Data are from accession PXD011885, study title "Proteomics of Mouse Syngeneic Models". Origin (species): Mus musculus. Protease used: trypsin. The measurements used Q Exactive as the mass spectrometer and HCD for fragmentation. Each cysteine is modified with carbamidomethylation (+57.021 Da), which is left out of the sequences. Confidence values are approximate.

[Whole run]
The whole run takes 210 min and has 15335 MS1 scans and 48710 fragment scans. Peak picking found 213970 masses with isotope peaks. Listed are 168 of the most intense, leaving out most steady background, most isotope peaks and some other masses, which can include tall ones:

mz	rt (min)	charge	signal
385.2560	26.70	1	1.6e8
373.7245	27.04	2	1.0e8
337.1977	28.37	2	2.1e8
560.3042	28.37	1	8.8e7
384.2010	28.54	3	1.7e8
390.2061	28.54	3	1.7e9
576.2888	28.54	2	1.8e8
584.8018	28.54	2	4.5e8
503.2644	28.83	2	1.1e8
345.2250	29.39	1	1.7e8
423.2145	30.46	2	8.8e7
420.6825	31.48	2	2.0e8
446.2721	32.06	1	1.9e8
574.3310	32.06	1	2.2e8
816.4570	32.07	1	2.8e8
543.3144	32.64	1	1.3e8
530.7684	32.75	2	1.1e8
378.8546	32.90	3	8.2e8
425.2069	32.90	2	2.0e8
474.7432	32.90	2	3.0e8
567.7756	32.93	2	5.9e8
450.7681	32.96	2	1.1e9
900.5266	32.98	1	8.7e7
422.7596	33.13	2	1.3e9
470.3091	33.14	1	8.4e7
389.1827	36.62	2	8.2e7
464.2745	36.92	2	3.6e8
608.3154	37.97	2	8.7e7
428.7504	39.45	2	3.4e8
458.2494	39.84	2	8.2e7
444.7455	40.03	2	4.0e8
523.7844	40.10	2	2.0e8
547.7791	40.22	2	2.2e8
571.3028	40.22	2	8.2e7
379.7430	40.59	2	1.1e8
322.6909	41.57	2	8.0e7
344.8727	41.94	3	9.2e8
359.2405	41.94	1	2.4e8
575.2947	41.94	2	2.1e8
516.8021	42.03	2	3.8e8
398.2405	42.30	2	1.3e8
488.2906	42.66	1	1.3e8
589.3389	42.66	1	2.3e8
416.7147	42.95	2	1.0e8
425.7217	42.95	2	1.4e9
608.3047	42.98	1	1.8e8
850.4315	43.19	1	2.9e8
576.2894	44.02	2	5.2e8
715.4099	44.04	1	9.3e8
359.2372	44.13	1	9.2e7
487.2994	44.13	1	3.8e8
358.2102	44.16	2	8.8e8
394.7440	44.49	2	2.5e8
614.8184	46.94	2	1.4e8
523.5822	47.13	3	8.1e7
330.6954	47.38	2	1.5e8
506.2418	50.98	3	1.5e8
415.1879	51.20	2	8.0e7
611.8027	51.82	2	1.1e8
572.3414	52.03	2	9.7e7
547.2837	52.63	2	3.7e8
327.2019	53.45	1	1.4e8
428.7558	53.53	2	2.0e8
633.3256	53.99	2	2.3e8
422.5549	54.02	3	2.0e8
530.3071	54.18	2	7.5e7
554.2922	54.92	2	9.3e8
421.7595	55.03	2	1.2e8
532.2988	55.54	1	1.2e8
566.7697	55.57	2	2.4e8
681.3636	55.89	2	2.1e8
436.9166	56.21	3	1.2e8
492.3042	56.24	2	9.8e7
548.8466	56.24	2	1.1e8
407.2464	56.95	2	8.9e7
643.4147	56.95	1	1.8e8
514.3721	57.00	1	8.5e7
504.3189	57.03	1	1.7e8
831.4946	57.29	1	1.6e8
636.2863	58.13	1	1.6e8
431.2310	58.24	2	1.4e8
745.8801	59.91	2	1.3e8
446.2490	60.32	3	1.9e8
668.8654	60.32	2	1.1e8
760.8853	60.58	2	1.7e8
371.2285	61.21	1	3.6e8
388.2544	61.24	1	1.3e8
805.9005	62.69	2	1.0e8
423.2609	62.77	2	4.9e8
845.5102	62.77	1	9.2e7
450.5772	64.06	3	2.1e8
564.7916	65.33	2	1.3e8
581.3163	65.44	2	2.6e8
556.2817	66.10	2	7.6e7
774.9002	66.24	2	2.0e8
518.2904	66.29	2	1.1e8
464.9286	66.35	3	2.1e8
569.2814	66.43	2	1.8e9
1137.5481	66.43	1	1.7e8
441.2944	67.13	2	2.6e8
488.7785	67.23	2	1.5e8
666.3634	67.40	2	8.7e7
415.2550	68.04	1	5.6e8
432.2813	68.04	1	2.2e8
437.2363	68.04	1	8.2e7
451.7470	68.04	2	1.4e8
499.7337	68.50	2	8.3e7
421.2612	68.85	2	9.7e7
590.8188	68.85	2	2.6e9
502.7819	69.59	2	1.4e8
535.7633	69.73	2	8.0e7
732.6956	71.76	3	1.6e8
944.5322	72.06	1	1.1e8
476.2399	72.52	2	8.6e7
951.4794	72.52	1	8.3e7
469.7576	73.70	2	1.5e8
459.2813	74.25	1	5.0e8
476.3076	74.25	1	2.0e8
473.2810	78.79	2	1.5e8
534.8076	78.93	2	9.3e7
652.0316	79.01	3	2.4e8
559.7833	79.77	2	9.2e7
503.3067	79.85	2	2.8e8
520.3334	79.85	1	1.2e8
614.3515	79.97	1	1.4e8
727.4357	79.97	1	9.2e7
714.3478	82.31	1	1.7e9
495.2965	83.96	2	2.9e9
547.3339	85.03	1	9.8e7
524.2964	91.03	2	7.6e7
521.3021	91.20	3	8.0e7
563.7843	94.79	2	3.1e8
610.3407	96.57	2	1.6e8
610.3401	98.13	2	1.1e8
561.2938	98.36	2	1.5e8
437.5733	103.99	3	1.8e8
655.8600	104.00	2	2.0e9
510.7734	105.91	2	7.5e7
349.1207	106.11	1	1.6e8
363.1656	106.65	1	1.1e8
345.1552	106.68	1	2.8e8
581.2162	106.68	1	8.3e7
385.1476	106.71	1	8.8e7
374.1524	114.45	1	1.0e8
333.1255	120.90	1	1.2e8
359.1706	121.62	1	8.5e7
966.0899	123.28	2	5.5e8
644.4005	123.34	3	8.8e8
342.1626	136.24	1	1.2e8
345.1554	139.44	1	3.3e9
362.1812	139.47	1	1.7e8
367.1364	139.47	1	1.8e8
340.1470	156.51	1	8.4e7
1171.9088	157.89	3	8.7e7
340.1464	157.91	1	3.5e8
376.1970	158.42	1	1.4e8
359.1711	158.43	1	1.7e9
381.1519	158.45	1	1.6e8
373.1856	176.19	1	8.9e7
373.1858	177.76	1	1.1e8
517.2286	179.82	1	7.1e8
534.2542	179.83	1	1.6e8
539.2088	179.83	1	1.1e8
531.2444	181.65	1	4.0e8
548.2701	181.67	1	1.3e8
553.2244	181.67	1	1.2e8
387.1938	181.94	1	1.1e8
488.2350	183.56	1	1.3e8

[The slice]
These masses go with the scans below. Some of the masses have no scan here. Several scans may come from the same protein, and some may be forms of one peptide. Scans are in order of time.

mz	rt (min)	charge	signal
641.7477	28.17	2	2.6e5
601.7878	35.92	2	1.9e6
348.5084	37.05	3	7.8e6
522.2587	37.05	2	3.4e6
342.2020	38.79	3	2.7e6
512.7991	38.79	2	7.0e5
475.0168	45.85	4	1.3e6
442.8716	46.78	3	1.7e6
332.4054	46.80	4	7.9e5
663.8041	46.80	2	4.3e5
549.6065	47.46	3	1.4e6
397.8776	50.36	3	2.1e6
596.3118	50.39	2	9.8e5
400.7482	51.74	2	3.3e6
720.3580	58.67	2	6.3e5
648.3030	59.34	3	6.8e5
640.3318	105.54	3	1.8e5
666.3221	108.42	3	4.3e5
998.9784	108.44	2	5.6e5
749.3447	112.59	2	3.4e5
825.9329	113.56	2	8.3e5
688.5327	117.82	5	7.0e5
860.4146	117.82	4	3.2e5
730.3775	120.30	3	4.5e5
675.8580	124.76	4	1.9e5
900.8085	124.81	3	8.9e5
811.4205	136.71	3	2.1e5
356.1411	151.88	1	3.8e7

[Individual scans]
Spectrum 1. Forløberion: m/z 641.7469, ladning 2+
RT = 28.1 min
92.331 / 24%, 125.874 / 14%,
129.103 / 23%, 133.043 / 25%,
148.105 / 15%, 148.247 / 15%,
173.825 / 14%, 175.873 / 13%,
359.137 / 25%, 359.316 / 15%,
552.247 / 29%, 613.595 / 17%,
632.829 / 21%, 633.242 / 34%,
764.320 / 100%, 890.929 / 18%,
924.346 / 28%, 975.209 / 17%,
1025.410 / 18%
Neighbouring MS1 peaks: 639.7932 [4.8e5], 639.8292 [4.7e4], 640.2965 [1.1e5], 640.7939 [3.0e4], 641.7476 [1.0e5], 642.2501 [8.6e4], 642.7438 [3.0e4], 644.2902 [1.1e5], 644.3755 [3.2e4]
Annotation: 129.103 = y1-H2O, 133.043 = a1, 359.137 = b3, 552.247 = y5, 633.242 = precursor-NH3++, 764.320 = y7, 924.346 = y8, 1025.410 = y9
Potential peptides:
* CPTCPDACSSK	strong, 90%
From: Integrin beta-5 (Itgb5, O70309)

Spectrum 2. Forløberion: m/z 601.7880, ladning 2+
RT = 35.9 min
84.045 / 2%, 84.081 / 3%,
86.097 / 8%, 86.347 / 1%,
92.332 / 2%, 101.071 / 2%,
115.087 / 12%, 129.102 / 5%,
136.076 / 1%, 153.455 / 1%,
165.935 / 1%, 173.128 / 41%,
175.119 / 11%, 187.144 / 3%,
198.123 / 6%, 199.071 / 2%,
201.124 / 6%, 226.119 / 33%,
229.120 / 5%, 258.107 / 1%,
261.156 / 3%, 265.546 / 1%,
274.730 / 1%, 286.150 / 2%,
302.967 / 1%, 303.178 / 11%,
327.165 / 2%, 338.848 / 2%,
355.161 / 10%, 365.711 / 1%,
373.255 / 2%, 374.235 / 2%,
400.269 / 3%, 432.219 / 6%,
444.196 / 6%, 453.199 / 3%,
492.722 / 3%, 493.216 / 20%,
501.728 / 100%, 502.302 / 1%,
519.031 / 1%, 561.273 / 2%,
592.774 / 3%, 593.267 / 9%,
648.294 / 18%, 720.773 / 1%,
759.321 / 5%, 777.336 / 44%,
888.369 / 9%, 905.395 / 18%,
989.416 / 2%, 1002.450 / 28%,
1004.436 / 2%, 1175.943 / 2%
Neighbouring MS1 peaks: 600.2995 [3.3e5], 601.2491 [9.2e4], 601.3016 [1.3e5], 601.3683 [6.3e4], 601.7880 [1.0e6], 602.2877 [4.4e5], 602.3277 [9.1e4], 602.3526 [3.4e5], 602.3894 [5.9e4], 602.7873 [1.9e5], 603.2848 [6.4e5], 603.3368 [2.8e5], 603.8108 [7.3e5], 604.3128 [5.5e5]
Annotation: 84.045 = immonium E-H2O, 86.097 = immonium L/I, 101.071 = immonium Q, 173.128 = a2, 175.119 = y1, 198.123 = int. PQ-CO, 201.124 = b2, 226.119 = int. PQ, 258.107 = int. QE, 286.150 = y2-NH3, 303.178 = y2, 355.161 = int. PQE, 432.219 = y3, 444.196 = y7-H2O++, 453.199 = y7++, 492.722 = y8-H2O++, 493.216 = y8-NH3++, 501.728 = y8++, 592.774 = precursor-H2O++, 593.267 = precursor-NH3++, 648.294 = y5, 759.321 = y6-H2O, 777.336 = y6, 888.369 = y7-NH3, 905.395 = y7, 1002.450 = y8
Potential peptides:
* SLPQESEEQR	very strong, 99%
From: DDRGK domain-containing protein 1 (Ddrgk1, Q80WW9)

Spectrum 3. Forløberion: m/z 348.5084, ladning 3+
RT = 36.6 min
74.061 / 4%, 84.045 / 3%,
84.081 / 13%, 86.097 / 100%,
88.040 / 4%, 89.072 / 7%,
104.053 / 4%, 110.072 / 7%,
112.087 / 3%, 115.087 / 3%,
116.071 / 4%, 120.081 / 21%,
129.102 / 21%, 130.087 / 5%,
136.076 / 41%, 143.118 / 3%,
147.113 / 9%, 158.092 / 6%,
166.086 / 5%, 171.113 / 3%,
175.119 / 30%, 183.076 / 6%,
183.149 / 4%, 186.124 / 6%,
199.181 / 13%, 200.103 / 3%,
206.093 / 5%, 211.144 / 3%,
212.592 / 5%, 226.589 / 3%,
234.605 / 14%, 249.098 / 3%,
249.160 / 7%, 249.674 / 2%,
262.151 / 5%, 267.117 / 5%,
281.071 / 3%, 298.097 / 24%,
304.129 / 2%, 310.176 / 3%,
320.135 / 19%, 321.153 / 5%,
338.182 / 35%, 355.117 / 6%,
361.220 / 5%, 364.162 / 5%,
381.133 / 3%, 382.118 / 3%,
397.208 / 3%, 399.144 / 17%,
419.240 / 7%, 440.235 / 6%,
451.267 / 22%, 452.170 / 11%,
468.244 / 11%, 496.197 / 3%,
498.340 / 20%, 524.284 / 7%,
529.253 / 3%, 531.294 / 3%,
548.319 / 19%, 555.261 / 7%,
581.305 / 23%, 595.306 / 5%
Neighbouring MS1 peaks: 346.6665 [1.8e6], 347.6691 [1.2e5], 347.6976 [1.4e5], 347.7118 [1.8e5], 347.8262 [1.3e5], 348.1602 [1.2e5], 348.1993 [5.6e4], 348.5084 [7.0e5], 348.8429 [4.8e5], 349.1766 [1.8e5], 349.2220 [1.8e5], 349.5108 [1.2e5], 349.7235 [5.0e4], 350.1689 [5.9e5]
Annotation: 74.061 = immonium T, 86.097 = immonium L/I, 110.072 = immonium H, 112.087 = immonium R-NH3, 136.076 = immonium Y, 158.092 = y1-NH3, 175.119 = y1, 183.149 = int. PL-CO, 211.144 = int. PL, 298.097 = b2, 321.153 = y2-NH3, 338.182 = y2, 381.133 = b3-H2O, 399.144 = b3, 451.267 = y3, 496.197 = b4, 531.294 = y4-NH3, 548.319 = y4
Potential peptides:
* CHTPPLYR	very strong, 99%
From: Large ribosomal subunit protein eL20 (Rpl18a, P62717)

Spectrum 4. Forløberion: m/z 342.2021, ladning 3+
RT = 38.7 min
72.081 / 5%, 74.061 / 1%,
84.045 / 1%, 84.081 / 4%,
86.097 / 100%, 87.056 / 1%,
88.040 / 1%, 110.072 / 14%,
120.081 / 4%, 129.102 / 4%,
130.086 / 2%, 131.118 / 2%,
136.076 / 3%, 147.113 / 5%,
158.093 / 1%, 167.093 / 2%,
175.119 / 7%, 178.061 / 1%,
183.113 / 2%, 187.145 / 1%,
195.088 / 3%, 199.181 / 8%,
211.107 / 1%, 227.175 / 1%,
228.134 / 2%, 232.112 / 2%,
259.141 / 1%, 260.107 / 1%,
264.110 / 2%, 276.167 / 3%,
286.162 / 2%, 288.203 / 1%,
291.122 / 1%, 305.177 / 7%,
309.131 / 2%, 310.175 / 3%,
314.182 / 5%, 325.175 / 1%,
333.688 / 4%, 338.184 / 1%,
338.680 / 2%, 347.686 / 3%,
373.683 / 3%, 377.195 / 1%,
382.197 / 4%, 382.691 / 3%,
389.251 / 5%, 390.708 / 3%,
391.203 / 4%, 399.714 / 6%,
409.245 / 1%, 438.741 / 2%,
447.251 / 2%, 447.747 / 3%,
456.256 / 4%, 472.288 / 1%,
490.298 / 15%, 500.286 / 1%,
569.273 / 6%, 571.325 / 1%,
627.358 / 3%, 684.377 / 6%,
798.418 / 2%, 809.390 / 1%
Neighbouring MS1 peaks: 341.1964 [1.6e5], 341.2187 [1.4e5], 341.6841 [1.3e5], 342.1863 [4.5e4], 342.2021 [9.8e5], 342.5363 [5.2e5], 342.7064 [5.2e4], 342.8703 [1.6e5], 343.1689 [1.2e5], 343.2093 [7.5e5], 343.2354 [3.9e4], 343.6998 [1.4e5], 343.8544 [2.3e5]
Annotation: 74.061 = immonium T, 86.097 = immonium L/I, 87.056 = immonium N, 110.072 = immonium H, 158.093 = y1-NH3, 167.093 = int. GH-CO, 175.119 = y1, 195.088 = int. GH, 199.181 = a2, 227.175 = b2, 228.134 = int. LN, 259.141 = y2-NH3, 276.167 = y2, 305.177 = y5-H2O++, 309.131 = int. NGH, 314.182 = y5++, 333.688 = y6-H2O++, 389.251 = y3, 390.708 = y7-H2O++, 391.203 = y7-NH3++, 399.714 = y7++, 447.251 = y8-H2O++, 447.747 = y8-NH3++, 456.256 = y8++, 472.288 = y4-H2O, 490.298 = y4, 627.358 = y5, 684.377 = y6, 798.418 = y7
Potential peptides:
* ILNGHTLTR	very strong, 99%
From: Mitochondrial proton/calcium exchanger protein (Letm1, Q9Z2I0)

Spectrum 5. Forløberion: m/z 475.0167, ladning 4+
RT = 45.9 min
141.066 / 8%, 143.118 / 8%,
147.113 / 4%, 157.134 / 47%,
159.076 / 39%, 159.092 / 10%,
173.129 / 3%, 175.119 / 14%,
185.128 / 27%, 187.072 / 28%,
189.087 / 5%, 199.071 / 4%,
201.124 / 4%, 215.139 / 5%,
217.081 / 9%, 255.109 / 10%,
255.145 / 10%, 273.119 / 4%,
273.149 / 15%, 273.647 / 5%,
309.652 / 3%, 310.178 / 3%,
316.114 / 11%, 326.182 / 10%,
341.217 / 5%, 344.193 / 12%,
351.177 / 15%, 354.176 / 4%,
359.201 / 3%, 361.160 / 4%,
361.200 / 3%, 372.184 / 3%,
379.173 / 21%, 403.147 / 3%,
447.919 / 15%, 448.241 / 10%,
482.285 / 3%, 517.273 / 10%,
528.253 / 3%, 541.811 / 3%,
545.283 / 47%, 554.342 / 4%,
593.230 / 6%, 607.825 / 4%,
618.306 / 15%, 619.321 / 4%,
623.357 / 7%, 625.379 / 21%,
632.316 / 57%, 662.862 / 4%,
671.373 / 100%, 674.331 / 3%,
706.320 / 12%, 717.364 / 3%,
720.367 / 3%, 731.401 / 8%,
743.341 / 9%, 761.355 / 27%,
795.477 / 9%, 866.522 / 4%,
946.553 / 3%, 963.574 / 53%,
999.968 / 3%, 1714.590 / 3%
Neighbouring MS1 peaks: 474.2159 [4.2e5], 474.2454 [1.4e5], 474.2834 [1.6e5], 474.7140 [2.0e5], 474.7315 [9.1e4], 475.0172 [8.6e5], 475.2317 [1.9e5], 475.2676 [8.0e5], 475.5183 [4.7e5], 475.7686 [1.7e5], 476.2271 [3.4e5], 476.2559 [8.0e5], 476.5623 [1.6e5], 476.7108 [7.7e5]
Annotation: 147.113 = y1, 157.134 = a2, 185.128 = b2, 273.119 = int. AGSG, 341.217 = y3, 379.173 = int. PGSH, 447.919 = y14+++, 482.285 = y10++, 554.342 = y5, 625.379 = y6, 662.862 = y14-NH3++, 671.373 = y14++, 795.477 = y8, 866.522 = y9, 946.553 = y10-NH3, 963.574 = y10
Potential peptides:
* ALAGSGVPGSHPAAVAGRPPK	strong, 90%
From: RNA exonuclease 4 (Rexo4, Q6PAQ4)

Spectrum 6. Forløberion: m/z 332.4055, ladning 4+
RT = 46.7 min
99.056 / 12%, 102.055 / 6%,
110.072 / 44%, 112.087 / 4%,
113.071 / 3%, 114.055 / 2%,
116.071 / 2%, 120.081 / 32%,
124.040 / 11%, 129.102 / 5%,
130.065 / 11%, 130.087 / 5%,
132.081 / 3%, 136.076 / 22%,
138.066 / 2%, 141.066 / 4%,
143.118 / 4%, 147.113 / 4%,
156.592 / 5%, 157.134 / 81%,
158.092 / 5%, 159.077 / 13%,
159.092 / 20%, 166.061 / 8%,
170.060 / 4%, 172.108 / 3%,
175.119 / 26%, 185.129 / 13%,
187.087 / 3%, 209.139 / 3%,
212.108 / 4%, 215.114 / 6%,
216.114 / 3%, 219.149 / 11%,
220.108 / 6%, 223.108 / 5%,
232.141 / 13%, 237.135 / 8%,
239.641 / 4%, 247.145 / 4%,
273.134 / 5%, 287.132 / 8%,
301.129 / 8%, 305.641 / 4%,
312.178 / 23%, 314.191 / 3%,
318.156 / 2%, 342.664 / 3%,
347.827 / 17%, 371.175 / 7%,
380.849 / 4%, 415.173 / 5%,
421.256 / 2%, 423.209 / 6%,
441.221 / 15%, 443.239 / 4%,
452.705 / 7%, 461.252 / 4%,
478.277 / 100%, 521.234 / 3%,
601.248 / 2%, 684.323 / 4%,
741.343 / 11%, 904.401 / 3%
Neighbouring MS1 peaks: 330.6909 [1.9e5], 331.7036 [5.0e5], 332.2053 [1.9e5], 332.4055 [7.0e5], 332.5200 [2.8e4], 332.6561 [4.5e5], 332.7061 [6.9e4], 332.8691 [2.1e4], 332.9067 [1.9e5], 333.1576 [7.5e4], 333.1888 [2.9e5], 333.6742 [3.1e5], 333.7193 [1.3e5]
Annotation: 102.055 = immonium E, 110.072 = immonium H, 112.087 = immonium R-NH3, 136.076 = immonium Y, 156.592 = y2++, 158.092 = y1-NH3, 159.077 = a2, 159.092 = immonium W, 175.119 = y1, 212.108 = y3-H2O++, 301.129 = int. GGW, 305.641 = y4-NH3++, 312.178 = y2, 342.664 = y5++, 347.827 = y8+++, 371.175 = y6++, 380.849 = y9+++, 415.173 = int. HYGG, 423.209 = y3-H2O, 441.221 = y3, 452.705 = y7++, 521.234 = y8++, 684.323 = y5, 741.343 = y6, 904.401 = y7
Potential peptides:
* DAVHYGGWEHR	very strong, 99%
From: Neutral alpha-glucosidase AB (Ganab, Q8BHN3)

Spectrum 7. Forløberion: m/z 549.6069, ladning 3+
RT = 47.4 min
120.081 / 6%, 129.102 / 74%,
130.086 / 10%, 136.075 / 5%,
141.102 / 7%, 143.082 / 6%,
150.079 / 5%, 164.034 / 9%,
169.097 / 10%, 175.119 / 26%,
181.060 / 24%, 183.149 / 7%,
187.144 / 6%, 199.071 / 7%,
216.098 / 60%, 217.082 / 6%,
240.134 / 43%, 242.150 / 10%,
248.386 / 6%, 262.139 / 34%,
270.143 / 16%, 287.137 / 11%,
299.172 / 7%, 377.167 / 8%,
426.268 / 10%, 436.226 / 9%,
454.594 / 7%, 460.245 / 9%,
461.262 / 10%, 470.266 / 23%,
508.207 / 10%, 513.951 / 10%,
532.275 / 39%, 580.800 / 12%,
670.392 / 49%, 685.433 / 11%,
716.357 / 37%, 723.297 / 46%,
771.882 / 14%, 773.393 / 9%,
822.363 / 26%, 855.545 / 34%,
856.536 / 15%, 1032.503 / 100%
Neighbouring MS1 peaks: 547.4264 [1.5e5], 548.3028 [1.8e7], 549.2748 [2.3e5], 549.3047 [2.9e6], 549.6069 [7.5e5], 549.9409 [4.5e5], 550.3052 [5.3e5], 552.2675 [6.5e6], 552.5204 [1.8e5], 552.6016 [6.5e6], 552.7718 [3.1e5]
Annotation: 129.102 = y1-H2O, 130.086 = y1-NH3, 143.082 = int. AA, 199.071 = b2-NH3, 216.098 = b2, 262.139 = y2, 287.137 = b3, 377.167 = y3, 508.207 = y4, 580.800 = y10++, 716.357 = y13++, 723.297 = y6, 771.882 = y14-NH3++, 822.363 = y7, 1032.503 = y9
Potential peptides:
* SQAAEKPLVSQMDDK	very strong, 99%
From: RNA exonuclease 4 (Rexo4, Q6PAQ4)

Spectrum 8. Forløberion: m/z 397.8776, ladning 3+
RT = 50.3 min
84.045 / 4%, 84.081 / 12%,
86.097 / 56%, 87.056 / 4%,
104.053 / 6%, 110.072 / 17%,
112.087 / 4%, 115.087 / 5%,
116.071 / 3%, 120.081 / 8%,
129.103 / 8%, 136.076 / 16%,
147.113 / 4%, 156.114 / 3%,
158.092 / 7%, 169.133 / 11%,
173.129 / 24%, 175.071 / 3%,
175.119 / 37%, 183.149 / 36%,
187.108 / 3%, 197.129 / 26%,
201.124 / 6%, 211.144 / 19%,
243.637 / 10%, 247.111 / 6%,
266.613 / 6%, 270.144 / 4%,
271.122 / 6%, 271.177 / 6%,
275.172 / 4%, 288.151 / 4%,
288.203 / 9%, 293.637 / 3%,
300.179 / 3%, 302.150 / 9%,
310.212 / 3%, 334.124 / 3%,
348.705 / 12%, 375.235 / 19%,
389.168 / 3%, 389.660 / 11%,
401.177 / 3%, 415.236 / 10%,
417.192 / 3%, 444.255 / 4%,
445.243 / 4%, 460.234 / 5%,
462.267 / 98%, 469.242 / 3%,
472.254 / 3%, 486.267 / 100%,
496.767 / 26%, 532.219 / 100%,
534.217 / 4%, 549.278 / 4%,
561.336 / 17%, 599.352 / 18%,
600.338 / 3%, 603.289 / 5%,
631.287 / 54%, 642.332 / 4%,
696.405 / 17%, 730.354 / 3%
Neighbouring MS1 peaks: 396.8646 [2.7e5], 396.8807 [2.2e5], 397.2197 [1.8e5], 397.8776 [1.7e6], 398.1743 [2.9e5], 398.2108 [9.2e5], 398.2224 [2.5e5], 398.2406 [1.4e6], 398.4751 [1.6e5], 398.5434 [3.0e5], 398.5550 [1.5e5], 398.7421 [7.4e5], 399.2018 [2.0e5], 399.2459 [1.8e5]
Annotation: 84.045 = immonium E-H2O, 86.097 = immonium L/I, 104.053 = immonium M, 112.087 = immonium R-NH3, 158.092 = y1-NH3, 173.129 = int. SI-CO, 175.071 = int. SS, 175.119 = y1, 187.108 = int. VS, 201.124 = int. SI, 266.613 = b4++, 271.122 = b2-NH3, 271.177 = y2-NH3, 288.151 = b2, 288.203 = y2, 375.235 = y3, 401.177 = int. RED, 417.192 = b3, 444.255 = y4-H2O, 445.243 = y4-NH3, 462.267 = y4, 532.219 = b4, 561.336 = y5, 603.289 = a5, 631.287 = b5, 730.354 = b6
Potential peptides:
* MREDVVSSIR	very strong, 99%
From: Mitochondrial import receptor subunit TOM5 homolog (Tomm5, B1AXP6)

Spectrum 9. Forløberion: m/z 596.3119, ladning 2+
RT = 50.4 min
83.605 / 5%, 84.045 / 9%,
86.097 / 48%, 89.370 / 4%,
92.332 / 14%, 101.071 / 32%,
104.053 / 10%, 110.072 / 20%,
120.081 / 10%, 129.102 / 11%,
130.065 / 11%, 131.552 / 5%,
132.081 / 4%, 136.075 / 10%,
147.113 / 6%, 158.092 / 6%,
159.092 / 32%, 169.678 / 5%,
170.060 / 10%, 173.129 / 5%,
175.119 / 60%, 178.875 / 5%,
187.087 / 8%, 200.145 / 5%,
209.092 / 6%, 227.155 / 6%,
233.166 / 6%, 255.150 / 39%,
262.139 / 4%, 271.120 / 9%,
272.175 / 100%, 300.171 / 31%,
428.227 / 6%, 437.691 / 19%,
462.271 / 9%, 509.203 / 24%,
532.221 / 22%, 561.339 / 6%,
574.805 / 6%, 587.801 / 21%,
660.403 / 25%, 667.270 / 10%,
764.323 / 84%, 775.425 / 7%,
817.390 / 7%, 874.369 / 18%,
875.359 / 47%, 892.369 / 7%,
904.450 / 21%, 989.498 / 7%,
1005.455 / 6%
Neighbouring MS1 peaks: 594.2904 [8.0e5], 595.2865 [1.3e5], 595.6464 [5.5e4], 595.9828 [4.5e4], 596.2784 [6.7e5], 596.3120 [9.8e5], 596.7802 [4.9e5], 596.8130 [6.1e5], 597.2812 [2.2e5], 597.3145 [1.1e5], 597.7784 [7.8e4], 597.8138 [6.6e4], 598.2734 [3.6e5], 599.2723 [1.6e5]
Same neutral mass as scan 8, at another charge and at about the same time. The peaks in common include scan 8's b4, y1, y4 and y5.
Annotation: 84.045 = immonium E-H2O, 86.097 = immonium L/I, 104.053 = immonium M, 158.092 = y1-NH3, 175.119 = y1, 271.120 = b2-NH3, 462.271 = y4, 532.221 = b4, 561.339 = y5, 587.801 = precursor-NH3++, 660.403 = y6, 775.425 = y7, 817.390 = b7
Potential peptides:
* MREDVVSSIR	very strong, 99%
From: Mitochondrial import receptor subunit TOM5 homolog (Tomm5, B1AXP6)
Likely co-fragmented peptide: WIQPSASCDK [z=2] - 147.113 = y1, 262.139 = y2, 300.171 = b2, 428.227 = b3, 509.203 = y4, 667.270 = y6, 764.323 = y7

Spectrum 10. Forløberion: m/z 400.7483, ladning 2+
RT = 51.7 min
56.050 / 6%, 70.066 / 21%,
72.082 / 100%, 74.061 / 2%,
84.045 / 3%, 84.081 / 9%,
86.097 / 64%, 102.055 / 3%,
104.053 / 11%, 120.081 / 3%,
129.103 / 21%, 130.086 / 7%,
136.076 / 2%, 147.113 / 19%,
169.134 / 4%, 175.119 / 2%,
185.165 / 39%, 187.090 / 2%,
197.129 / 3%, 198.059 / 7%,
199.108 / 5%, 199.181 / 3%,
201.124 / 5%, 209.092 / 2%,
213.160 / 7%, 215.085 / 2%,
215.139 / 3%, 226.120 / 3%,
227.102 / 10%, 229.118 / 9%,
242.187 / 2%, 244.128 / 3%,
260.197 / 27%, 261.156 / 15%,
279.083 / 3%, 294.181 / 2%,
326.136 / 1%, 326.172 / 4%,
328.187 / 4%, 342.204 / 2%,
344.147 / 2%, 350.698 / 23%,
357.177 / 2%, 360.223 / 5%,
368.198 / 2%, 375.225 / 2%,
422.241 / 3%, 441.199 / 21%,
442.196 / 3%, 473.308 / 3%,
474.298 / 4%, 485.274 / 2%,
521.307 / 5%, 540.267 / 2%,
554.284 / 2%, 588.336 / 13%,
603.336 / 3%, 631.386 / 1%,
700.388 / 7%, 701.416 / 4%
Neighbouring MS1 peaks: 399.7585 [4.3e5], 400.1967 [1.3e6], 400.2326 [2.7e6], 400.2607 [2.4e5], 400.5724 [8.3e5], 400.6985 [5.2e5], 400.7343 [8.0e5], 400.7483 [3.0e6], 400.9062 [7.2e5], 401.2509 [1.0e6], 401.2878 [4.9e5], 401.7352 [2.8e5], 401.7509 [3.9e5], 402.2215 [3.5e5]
Annotation: 72.082 = immonium V, 84.081 = immonium K-NH3, 86.097 = immonium L/I, 129.103 = y1-H2O, 130.086 = y1-NH3, 147.113 = y1, 185.165 = a2, 201.124 = int. ID-CO, 213.160 = b2, 229.118 = int. ID, 244.128 = y2-NH3, 261.156 = y2, 328.187 = b3, 342.204 = int. IDL, 360.223 = y3, 473.308 = y4, 588.336 = y5, 701.416 = y6
Potential peptides:
* VIDLVNK	very strong, 99%
From: Mitochondrial proton/calcium exchanger protein (Letm1, Q9Z2I0)
Likely co-fragmented peptide: VPEVDIK [z=2] - 197.129 = b2, 260.197 = y2, 326.172 = b3, 375.225 = y3, 540.267 = b5, 603.336 = y5, 700.388 = y6

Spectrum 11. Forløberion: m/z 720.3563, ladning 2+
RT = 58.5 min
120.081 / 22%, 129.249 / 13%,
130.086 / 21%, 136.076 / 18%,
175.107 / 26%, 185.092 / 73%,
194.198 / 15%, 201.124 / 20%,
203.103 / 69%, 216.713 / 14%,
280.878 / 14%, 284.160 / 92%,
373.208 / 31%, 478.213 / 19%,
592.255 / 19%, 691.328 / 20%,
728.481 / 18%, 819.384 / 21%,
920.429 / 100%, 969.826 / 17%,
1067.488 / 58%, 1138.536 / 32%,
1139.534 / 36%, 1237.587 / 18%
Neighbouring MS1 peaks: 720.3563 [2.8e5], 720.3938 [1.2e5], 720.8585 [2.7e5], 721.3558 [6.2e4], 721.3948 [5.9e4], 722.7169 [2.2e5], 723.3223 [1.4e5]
Annotation: 120.081 = immonium F, 130.086 = y1-NH3, 175.107 = a2, 185.092 = b2-H2O, 201.124 = int. TV, 203.103 = b2, 284.160 = b3-H2O, 373.208 = b4, 478.213 = y4, 592.255 = y5, 691.328 = y6, 819.384 = y7, 920.429 = y8, 1067.488 = y9, 1138.536 = y10, 1139.534 = y10 13C, 1237.587 = y11
Potential peptides:
* TTVAFTQVNSEDK	very strong, 99%
From: Large ribosomal subunit protein eL8 (Rpl7a, P12970)

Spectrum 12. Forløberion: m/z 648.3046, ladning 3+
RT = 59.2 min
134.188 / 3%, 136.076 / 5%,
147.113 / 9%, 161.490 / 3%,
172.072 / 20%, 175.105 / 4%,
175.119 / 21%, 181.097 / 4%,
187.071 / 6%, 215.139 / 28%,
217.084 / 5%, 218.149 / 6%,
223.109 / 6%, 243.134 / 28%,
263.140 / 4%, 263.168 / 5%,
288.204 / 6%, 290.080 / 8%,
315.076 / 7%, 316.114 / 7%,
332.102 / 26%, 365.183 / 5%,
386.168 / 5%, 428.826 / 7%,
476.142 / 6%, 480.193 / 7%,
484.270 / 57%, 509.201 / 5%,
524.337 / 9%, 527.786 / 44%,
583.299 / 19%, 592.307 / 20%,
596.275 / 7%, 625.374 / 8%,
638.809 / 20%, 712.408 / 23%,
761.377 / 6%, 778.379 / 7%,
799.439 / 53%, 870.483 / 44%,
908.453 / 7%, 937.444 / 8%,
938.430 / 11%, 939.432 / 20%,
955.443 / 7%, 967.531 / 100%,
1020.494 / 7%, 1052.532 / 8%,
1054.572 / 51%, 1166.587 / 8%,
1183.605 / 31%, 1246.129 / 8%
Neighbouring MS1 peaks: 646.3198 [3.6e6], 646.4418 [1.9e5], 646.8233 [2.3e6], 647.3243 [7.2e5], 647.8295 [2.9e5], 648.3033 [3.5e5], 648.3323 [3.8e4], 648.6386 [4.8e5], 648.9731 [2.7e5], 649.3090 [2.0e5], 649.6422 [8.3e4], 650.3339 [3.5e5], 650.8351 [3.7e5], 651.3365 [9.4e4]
Annotation: 172.072 = b2, 175.119 = y1, 187.071 = int. EG, 215.139 = int. EI-CO, 243.134 = int. EI, 288.204 = y2, 290.080 = int. CE, 315.076 = b3-NH3, 316.114 = int. EGE, 332.102 = b3, 476.142 = int. CEGE, 484.270 = y9++, 524.337 = y4, 527.786 = y10++, 583.299 = y11-H2O++, 592.307 = y11++, 625.374 = y5, 712.408 = y6, 799.439 = y7, 870.483 = y8, 967.531 = y9, 1054.572 = y10, 1166.587 = y11-NH3, 1183.605 = y11
Potential peptides:
* NGCEGEIESPASSTHVLR	very strong, 99%
From: Integrin beta-5 (Itgb5, O70309)

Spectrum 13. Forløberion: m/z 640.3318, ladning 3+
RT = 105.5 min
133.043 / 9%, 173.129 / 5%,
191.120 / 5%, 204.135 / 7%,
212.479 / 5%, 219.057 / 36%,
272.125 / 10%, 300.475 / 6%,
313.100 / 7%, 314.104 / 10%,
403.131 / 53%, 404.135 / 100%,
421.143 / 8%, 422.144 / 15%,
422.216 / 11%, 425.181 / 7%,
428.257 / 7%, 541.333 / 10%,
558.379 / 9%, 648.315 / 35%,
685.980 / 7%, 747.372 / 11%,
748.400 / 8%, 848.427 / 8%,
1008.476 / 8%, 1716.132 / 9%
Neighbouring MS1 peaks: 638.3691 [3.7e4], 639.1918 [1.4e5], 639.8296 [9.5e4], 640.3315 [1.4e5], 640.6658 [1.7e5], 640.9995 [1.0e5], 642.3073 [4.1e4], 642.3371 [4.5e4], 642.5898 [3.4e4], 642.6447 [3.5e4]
Annotation: 133.043 = immonium C(cam), 204.135 = y2, 272.125 = int. VDG, 428.257 = b4, 541.333 = b5, 648.315 = y6, 747.372 = y7, 848.427 = y8, 1008.476 = y9
Potential peptides:
* VSQLLVDGVCTVANCVGK	strong, 90%
From: Spartin (Spart, Q8R1X6)

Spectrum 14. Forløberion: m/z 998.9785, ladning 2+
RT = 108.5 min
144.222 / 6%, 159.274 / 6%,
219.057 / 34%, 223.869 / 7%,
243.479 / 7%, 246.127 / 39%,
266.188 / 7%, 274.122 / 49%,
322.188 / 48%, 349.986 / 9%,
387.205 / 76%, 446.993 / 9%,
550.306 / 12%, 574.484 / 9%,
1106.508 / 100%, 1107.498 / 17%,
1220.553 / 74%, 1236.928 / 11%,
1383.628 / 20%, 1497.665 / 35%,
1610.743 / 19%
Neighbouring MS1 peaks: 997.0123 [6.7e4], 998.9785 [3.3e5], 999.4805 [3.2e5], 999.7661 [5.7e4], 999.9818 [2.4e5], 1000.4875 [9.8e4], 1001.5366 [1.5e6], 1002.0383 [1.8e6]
Annotation: 246.127 = a2, 274.122 = b2, 322.188 = y2, 387.205 = b3, 550.306 = y4, 1106.508 = y9, 1220.553 = y10, 1383.628 = y11, 1497.665 = y12, 1610.743 = y13
Potential peptides:
* CLLINYNPDSQELDFR	very strong, 99%
From: Suppressor of SWI4 1 homolog (Ppan, Q91YU8)

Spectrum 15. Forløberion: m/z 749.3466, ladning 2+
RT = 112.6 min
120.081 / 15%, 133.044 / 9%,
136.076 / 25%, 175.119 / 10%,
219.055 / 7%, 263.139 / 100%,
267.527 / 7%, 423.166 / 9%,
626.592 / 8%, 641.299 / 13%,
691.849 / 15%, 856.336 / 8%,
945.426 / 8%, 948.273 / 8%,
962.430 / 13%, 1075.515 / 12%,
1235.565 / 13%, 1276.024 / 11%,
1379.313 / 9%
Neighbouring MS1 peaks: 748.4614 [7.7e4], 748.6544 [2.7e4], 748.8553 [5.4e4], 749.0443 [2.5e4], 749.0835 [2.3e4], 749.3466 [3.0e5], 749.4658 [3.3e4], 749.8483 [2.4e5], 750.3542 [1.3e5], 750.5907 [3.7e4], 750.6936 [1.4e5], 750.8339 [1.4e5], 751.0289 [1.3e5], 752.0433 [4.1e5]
Annotation: 120.081 = immonium F, 133.044 = immonium C(cam), 263.139 = y2, 423.166 = y3, 641.299 = b5, 962.430 = b8, 1075.515 = b9
Potential peptides:
* HFQEVSSFLCPF	strong, 90%
From: Large ribosomal subunit protein uL30-like 1 (Rpl7l1, Q9D8M4)

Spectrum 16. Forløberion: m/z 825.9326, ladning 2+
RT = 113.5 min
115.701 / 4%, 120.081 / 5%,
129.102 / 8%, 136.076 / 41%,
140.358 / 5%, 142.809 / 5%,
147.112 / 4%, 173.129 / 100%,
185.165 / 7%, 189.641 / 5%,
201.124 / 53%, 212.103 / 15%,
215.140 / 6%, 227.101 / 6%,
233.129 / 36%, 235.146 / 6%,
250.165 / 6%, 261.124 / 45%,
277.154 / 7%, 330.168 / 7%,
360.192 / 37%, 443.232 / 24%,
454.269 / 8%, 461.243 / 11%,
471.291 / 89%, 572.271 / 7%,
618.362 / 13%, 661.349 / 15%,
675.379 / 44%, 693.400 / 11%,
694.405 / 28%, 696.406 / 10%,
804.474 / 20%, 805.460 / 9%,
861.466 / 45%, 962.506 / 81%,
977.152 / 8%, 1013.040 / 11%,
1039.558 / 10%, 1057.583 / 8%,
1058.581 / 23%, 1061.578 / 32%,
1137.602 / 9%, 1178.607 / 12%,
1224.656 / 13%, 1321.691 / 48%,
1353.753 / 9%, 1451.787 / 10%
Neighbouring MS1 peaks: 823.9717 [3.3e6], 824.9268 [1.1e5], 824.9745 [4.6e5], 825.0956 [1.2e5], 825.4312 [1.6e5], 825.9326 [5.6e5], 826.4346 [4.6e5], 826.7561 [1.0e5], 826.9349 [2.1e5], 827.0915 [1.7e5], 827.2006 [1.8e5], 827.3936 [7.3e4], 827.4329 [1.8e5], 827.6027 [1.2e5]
Annotation: 120.081 = immonium F, 129.102 = y1-H2O, 136.076 = immonium Y, 147.112 = y1, 173.129 = a2, 201.124 = b2, 212.103 = int. PN, 227.101 = int. EP, 233.129 = int. PY-CO, 261.124 = int. PY, 330.168 = b3, 360.192 = int. PYV, 454.269 = y4-NH3, 471.291 = y4, 572.271 = b5-H2O, 618.362 = y5, 661.349 = y11++, 675.379 = y6, 861.466 = y7, 962.506 = y8, 1061.578 = y9, 1224.656 = y10, 1321.691 = y11
Potential peptides:
* TVEPYVTWGFPNLK	very strong, 99%
From: Large ribosomal subunit protein uL30-like 1 (Rpl7l1, Q9D8M4)

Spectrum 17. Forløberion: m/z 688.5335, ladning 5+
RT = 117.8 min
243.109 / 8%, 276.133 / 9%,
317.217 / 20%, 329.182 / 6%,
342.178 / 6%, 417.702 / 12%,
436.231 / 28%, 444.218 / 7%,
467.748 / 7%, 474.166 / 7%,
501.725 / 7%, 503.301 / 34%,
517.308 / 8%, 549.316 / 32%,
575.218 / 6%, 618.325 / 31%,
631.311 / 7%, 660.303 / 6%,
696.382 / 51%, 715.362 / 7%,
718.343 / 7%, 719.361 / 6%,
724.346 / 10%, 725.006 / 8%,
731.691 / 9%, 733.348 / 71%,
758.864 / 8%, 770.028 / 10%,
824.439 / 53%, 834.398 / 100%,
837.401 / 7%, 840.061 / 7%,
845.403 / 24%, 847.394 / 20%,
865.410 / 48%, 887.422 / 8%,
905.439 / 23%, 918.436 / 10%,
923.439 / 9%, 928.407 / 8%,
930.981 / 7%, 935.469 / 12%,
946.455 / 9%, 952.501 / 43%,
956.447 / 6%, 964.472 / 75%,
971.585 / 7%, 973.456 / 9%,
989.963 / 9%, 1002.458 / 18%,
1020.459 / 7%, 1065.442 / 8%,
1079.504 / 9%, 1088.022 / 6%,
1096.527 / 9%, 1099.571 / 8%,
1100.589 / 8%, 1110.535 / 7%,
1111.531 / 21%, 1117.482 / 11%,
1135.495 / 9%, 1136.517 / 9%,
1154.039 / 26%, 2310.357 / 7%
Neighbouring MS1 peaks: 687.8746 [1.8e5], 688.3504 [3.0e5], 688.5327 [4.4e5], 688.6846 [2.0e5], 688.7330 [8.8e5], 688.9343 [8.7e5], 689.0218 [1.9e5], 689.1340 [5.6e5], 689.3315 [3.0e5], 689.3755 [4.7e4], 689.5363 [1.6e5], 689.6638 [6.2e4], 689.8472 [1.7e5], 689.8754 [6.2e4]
Annotation: 317.217 = y3, 329.182 = int. LSQ, 417.702 = y7++, 444.218 = y8-H2O++, 501.725 = y9-H2O++, 503.301 = y4, 618.325 = y5, 733.348 = y6, 834.398 = y7, 845.403 = b22+++, 887.422 = y8-H2O, 905.439 = y8, 1002.458 = y9-H2O, 1020.459 = y9, 1117.482 = y10-H2O, 1135.495 = y10
Potential peptides:
* NLSQILSDREEIAHHMQSTLDDATDDWGIK	strong, 90%
From: Stomatin (Stom, P54116)

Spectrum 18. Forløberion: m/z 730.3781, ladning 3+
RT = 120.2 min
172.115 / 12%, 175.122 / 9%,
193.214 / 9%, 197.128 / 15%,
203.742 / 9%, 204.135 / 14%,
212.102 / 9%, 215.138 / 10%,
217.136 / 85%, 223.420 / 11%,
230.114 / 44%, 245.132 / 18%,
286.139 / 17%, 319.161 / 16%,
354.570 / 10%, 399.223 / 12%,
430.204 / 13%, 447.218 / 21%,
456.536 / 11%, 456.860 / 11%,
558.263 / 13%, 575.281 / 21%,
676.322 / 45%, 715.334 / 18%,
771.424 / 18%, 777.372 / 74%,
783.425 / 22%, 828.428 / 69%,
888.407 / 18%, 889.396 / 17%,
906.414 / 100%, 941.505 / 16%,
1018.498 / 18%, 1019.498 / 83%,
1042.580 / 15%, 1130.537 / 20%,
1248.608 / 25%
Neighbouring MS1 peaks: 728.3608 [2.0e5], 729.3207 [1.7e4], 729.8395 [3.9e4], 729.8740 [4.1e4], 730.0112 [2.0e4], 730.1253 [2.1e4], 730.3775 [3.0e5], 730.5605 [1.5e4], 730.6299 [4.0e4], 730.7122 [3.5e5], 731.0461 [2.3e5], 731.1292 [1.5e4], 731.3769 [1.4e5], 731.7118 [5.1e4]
Annotation: 197.128 = int. IT-H2O, 204.135 = y2, 212.102 = int. TQ-H2O, 215.138 = int. IT, 217.136 = a2, 230.114 = int. TQ, 245.132 = b2, 286.139 = int. IDG, 319.161 = y3, 399.223 = int. IDGL, 430.204 = b4, 447.218 = y4, 575.281 = y5, 676.322 = y6, 715.334 = b7, 777.372 = y7, 828.428 = b8, 888.407 = y8-H2O, 889.396 = y8-NH3, 906.414 = y8, 941.505 = b9, 1019.498 = y9, 1130.537 = y10-NH3, 1248.608 = y11
Potential peptides:
* MIGQIDGLITQLETTQQDGK	very strong, 99%
From: Mitochondrial proton/calcium exchanger protein (Letm1, Q9Z2I0)

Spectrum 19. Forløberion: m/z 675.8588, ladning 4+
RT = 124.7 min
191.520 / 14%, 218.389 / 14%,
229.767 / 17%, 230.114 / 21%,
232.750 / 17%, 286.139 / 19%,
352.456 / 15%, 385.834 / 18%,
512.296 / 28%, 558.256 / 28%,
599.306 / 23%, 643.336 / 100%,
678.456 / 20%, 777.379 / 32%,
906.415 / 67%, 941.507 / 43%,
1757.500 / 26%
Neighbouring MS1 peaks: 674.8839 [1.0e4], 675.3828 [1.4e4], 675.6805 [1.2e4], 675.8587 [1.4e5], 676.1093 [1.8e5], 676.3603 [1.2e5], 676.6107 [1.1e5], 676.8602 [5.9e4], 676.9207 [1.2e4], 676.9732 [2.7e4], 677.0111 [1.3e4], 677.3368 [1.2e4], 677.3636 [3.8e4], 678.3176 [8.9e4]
Relative to scan 18, this peptide measures about 511.29 Da heavier. Shared peaks include scan 18's y7 and y8. Shifted by that mass: that scan's b4 to 941.507 (b8 here).
Annotation: 230.114 = int. TQ, 286.139 = int. IDG, 512.296 = b4, 558.256 = y5-NH3, 643.336 = b5, 777.379 = y7, 906.415 = y8, 941.507 = b8
Potential peptides:
* RVQQMIGQIDGLITQLETTQQDGK	weak, 60%
* anything else	weak, 40%
From: Mitochondrial proton/calcium exchanger protein (Letm1, Q9Z2I0), if the peptide is right

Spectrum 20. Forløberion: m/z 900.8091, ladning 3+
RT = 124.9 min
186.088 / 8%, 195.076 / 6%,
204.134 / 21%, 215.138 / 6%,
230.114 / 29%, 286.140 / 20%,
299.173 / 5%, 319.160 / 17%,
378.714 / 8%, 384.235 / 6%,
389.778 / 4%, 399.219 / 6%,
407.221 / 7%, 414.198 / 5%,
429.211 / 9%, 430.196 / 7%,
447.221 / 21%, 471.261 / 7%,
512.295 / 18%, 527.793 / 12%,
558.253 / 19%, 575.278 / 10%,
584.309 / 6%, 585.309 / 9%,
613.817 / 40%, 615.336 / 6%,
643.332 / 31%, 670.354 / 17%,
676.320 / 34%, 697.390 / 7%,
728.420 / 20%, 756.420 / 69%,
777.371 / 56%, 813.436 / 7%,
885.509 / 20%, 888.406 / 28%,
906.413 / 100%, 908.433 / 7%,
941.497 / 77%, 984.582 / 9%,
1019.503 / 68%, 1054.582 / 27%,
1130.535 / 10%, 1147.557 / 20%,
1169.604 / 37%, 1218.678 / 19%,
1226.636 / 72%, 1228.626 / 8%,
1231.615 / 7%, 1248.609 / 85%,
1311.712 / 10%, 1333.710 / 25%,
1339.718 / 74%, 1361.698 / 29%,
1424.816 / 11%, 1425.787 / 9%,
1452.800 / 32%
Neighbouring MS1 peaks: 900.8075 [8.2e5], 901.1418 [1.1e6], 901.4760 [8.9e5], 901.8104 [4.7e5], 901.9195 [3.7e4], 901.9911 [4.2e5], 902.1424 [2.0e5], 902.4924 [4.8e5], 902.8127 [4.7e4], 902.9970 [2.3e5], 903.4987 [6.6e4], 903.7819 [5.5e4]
Against scan 18, the neutral mass is about 511.29 Da heavier. Recurring here: that scan's y3, y4, y5, y6, y7, y8, y9 and y11. Shifted by that mass: that scan's b2 to 756.420 (b6 here), b4 to 941.497 (b8 here), b7 to 1226.636 (b11 here), b8 to 1339.718 (b12 here), b9 to 1452.800 (b13 here).
Annotation: 186.088 = int. GQ, 204.134 = y2, 215.138 = int. IT, 230.114 = int. TQ, 286.140 = int. IDG, 299.173 = int. IGQ, 319.160 = y3, 378.714 = b6++, 384.235 = b3, 407.221 = b7++, 414.198 = int. GQID, 429.211 = y4-H2O, 430.196 = y4-NH3, 447.221 = y4, 471.261 = b8++, 512.295 = b4, 527.793 = b9++, 558.253 = y5-NH3, 575.278 = y5, 585.309 = b10++, 613.817 = b11++, 615.336 = a5, 643.332 = b5, 670.354 = b12++, 676.320 = y6, 728.420 = a6, 756.420 = b6, 777.371 = y7, 813.436 = b7, 888.406 = y8-H2O, 906.413 = y8, 941.497 = b8, 1019.503 = y9, 1054.582 = b9, 1130.535 = y10-NH3, 1147.557 = y10, 1169.604 = b10, 1226.636 = b11, 1248.609 = y11, 1311.712 = a12, 1339.718 = b12, 1361.698 = y12, 1452.800 = b13
Potential peptides:
* RVQQMIGQIDGLITQLETTQQDGK	very strong, 99%
From: Mitochondrial proton/calcium exchanger protein (Letm1, Q9Z2I0)

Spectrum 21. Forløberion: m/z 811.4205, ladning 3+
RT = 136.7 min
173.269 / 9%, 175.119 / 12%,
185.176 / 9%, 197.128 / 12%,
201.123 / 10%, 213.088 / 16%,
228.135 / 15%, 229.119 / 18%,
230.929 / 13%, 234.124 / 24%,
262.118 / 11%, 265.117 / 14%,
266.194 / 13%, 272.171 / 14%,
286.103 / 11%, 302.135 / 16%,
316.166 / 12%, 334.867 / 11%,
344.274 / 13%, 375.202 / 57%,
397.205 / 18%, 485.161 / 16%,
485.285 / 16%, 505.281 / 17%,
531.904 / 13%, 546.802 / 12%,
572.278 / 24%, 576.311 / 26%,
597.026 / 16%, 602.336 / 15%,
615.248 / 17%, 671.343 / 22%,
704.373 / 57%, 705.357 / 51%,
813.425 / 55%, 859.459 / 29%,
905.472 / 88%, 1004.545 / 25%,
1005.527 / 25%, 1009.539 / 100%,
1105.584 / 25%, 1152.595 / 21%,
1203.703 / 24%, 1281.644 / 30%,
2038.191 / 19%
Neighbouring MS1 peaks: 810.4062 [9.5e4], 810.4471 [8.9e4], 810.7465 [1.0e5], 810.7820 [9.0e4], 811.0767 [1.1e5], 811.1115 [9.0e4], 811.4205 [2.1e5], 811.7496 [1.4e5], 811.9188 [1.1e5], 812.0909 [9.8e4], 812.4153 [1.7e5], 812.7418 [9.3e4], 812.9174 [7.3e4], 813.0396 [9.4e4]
Annotation: 175.119 = y1, 302.135 = b3, 397.205 = b4-H2O, 576.311 = y5, 615.248 = int. PECID, 705.357 = y6, 905.472 = y8, 1004.545 = y9, 1105.584 = y10
Potential peptides:
* EATLLPECIDALTVSLESVQSR with an M+1 precursor	strong, 90%
From: Nesprin-2 (Syne2, Q6ZWQ0)

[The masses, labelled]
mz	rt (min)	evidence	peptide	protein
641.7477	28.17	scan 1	CPTCPDACSSK	Itgb5
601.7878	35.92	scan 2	SLPQESEEQR	Ddrgk1
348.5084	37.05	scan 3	CHTPPLYR	Rpl18a
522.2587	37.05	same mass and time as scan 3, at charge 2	CHTPPLYR	Rpl18a
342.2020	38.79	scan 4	ILNGHTLTR	Letm1
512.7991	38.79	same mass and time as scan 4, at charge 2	ILNGHTLTR	Letm1
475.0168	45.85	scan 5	ALAGSGVPGSHPAAVAGRPPK	Rexo4
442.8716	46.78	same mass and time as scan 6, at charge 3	DAVHYGGWEHR	Ganab
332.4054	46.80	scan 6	DAVHYGGWEHR	Ganab
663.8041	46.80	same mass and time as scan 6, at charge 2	DAVHYGGWEHR	Ganab
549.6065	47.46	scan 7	SQAAEKPLVSQMDDK	Rexo4
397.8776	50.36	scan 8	MREDVVSSIR	Tomm5
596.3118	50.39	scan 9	MREDVVSSIR	Tomm5
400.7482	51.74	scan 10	VIDLVNK	Letm1
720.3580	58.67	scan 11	TTVAFTQVNSEDK	Rpl7a
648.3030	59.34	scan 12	NGCEGEIESPASSTHVLR	Itgb5
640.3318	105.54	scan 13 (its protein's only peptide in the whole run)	VSQLLVDGVCTVANCVGK	Spart (rests on one peptide)
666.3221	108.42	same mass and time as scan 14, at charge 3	CLLINYNPDSQELDFR	Ppan
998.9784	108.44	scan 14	CLLINYNPDSQELDFR	Ppan
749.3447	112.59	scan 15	HFQEVSSFLCPF	Rpl7l1
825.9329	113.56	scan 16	TVEPYVTWGFPNLK	Rpl7l1
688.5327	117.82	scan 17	NLSQILSDREEIAHHMQSTLDDATDDWGIK	Stom
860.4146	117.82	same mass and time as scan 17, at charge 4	NLSQILSDREEIAHHMQSTLDDATDDWGIK	Stom
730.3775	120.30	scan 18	MIGQIDGLITQLETTQQDGK	Letm1
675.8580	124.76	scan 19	RVQQMIGQIDGLITQLETTQQDGK (uncertain)	Letm1, if the peptide is right
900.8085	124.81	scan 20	RVQQMIGQIDGLITQLETTQQDGK	Letm1
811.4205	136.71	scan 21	EATLLPECIDALTVSLESVQSR with an M+1 precursor	Syne2
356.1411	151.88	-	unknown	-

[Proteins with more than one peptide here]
- Scans 1 and 12: 2 peptides of Integrin beta-5 (Itgb5, O70309). These scans cover residues 73-90 and 628-638 of its 798 residues.
- Scans 4, 10, 18 and 20: 4 peptides of Mitochondrial proton/calcium exchanger protein (Letm1, Q9Z2I0). These scans cover residues 184-192, 610-633 and 690-696 of its 738 residues. Scan 19 may belong here too.
- Scans 5 and 7: 2 peptides of RNA exonuclease 4 (Rexo4, Q6PAQ4). These scans cover residues 55-75 and 95-109 of its 432 residues.
- Scans 15 and 16: 2 peptides of Large ribosomal subunit protein uL30-like 1 (Rpl7l1, Q9D8M4). These scans cover residues 133-146 and 198-209 of its 246 residues.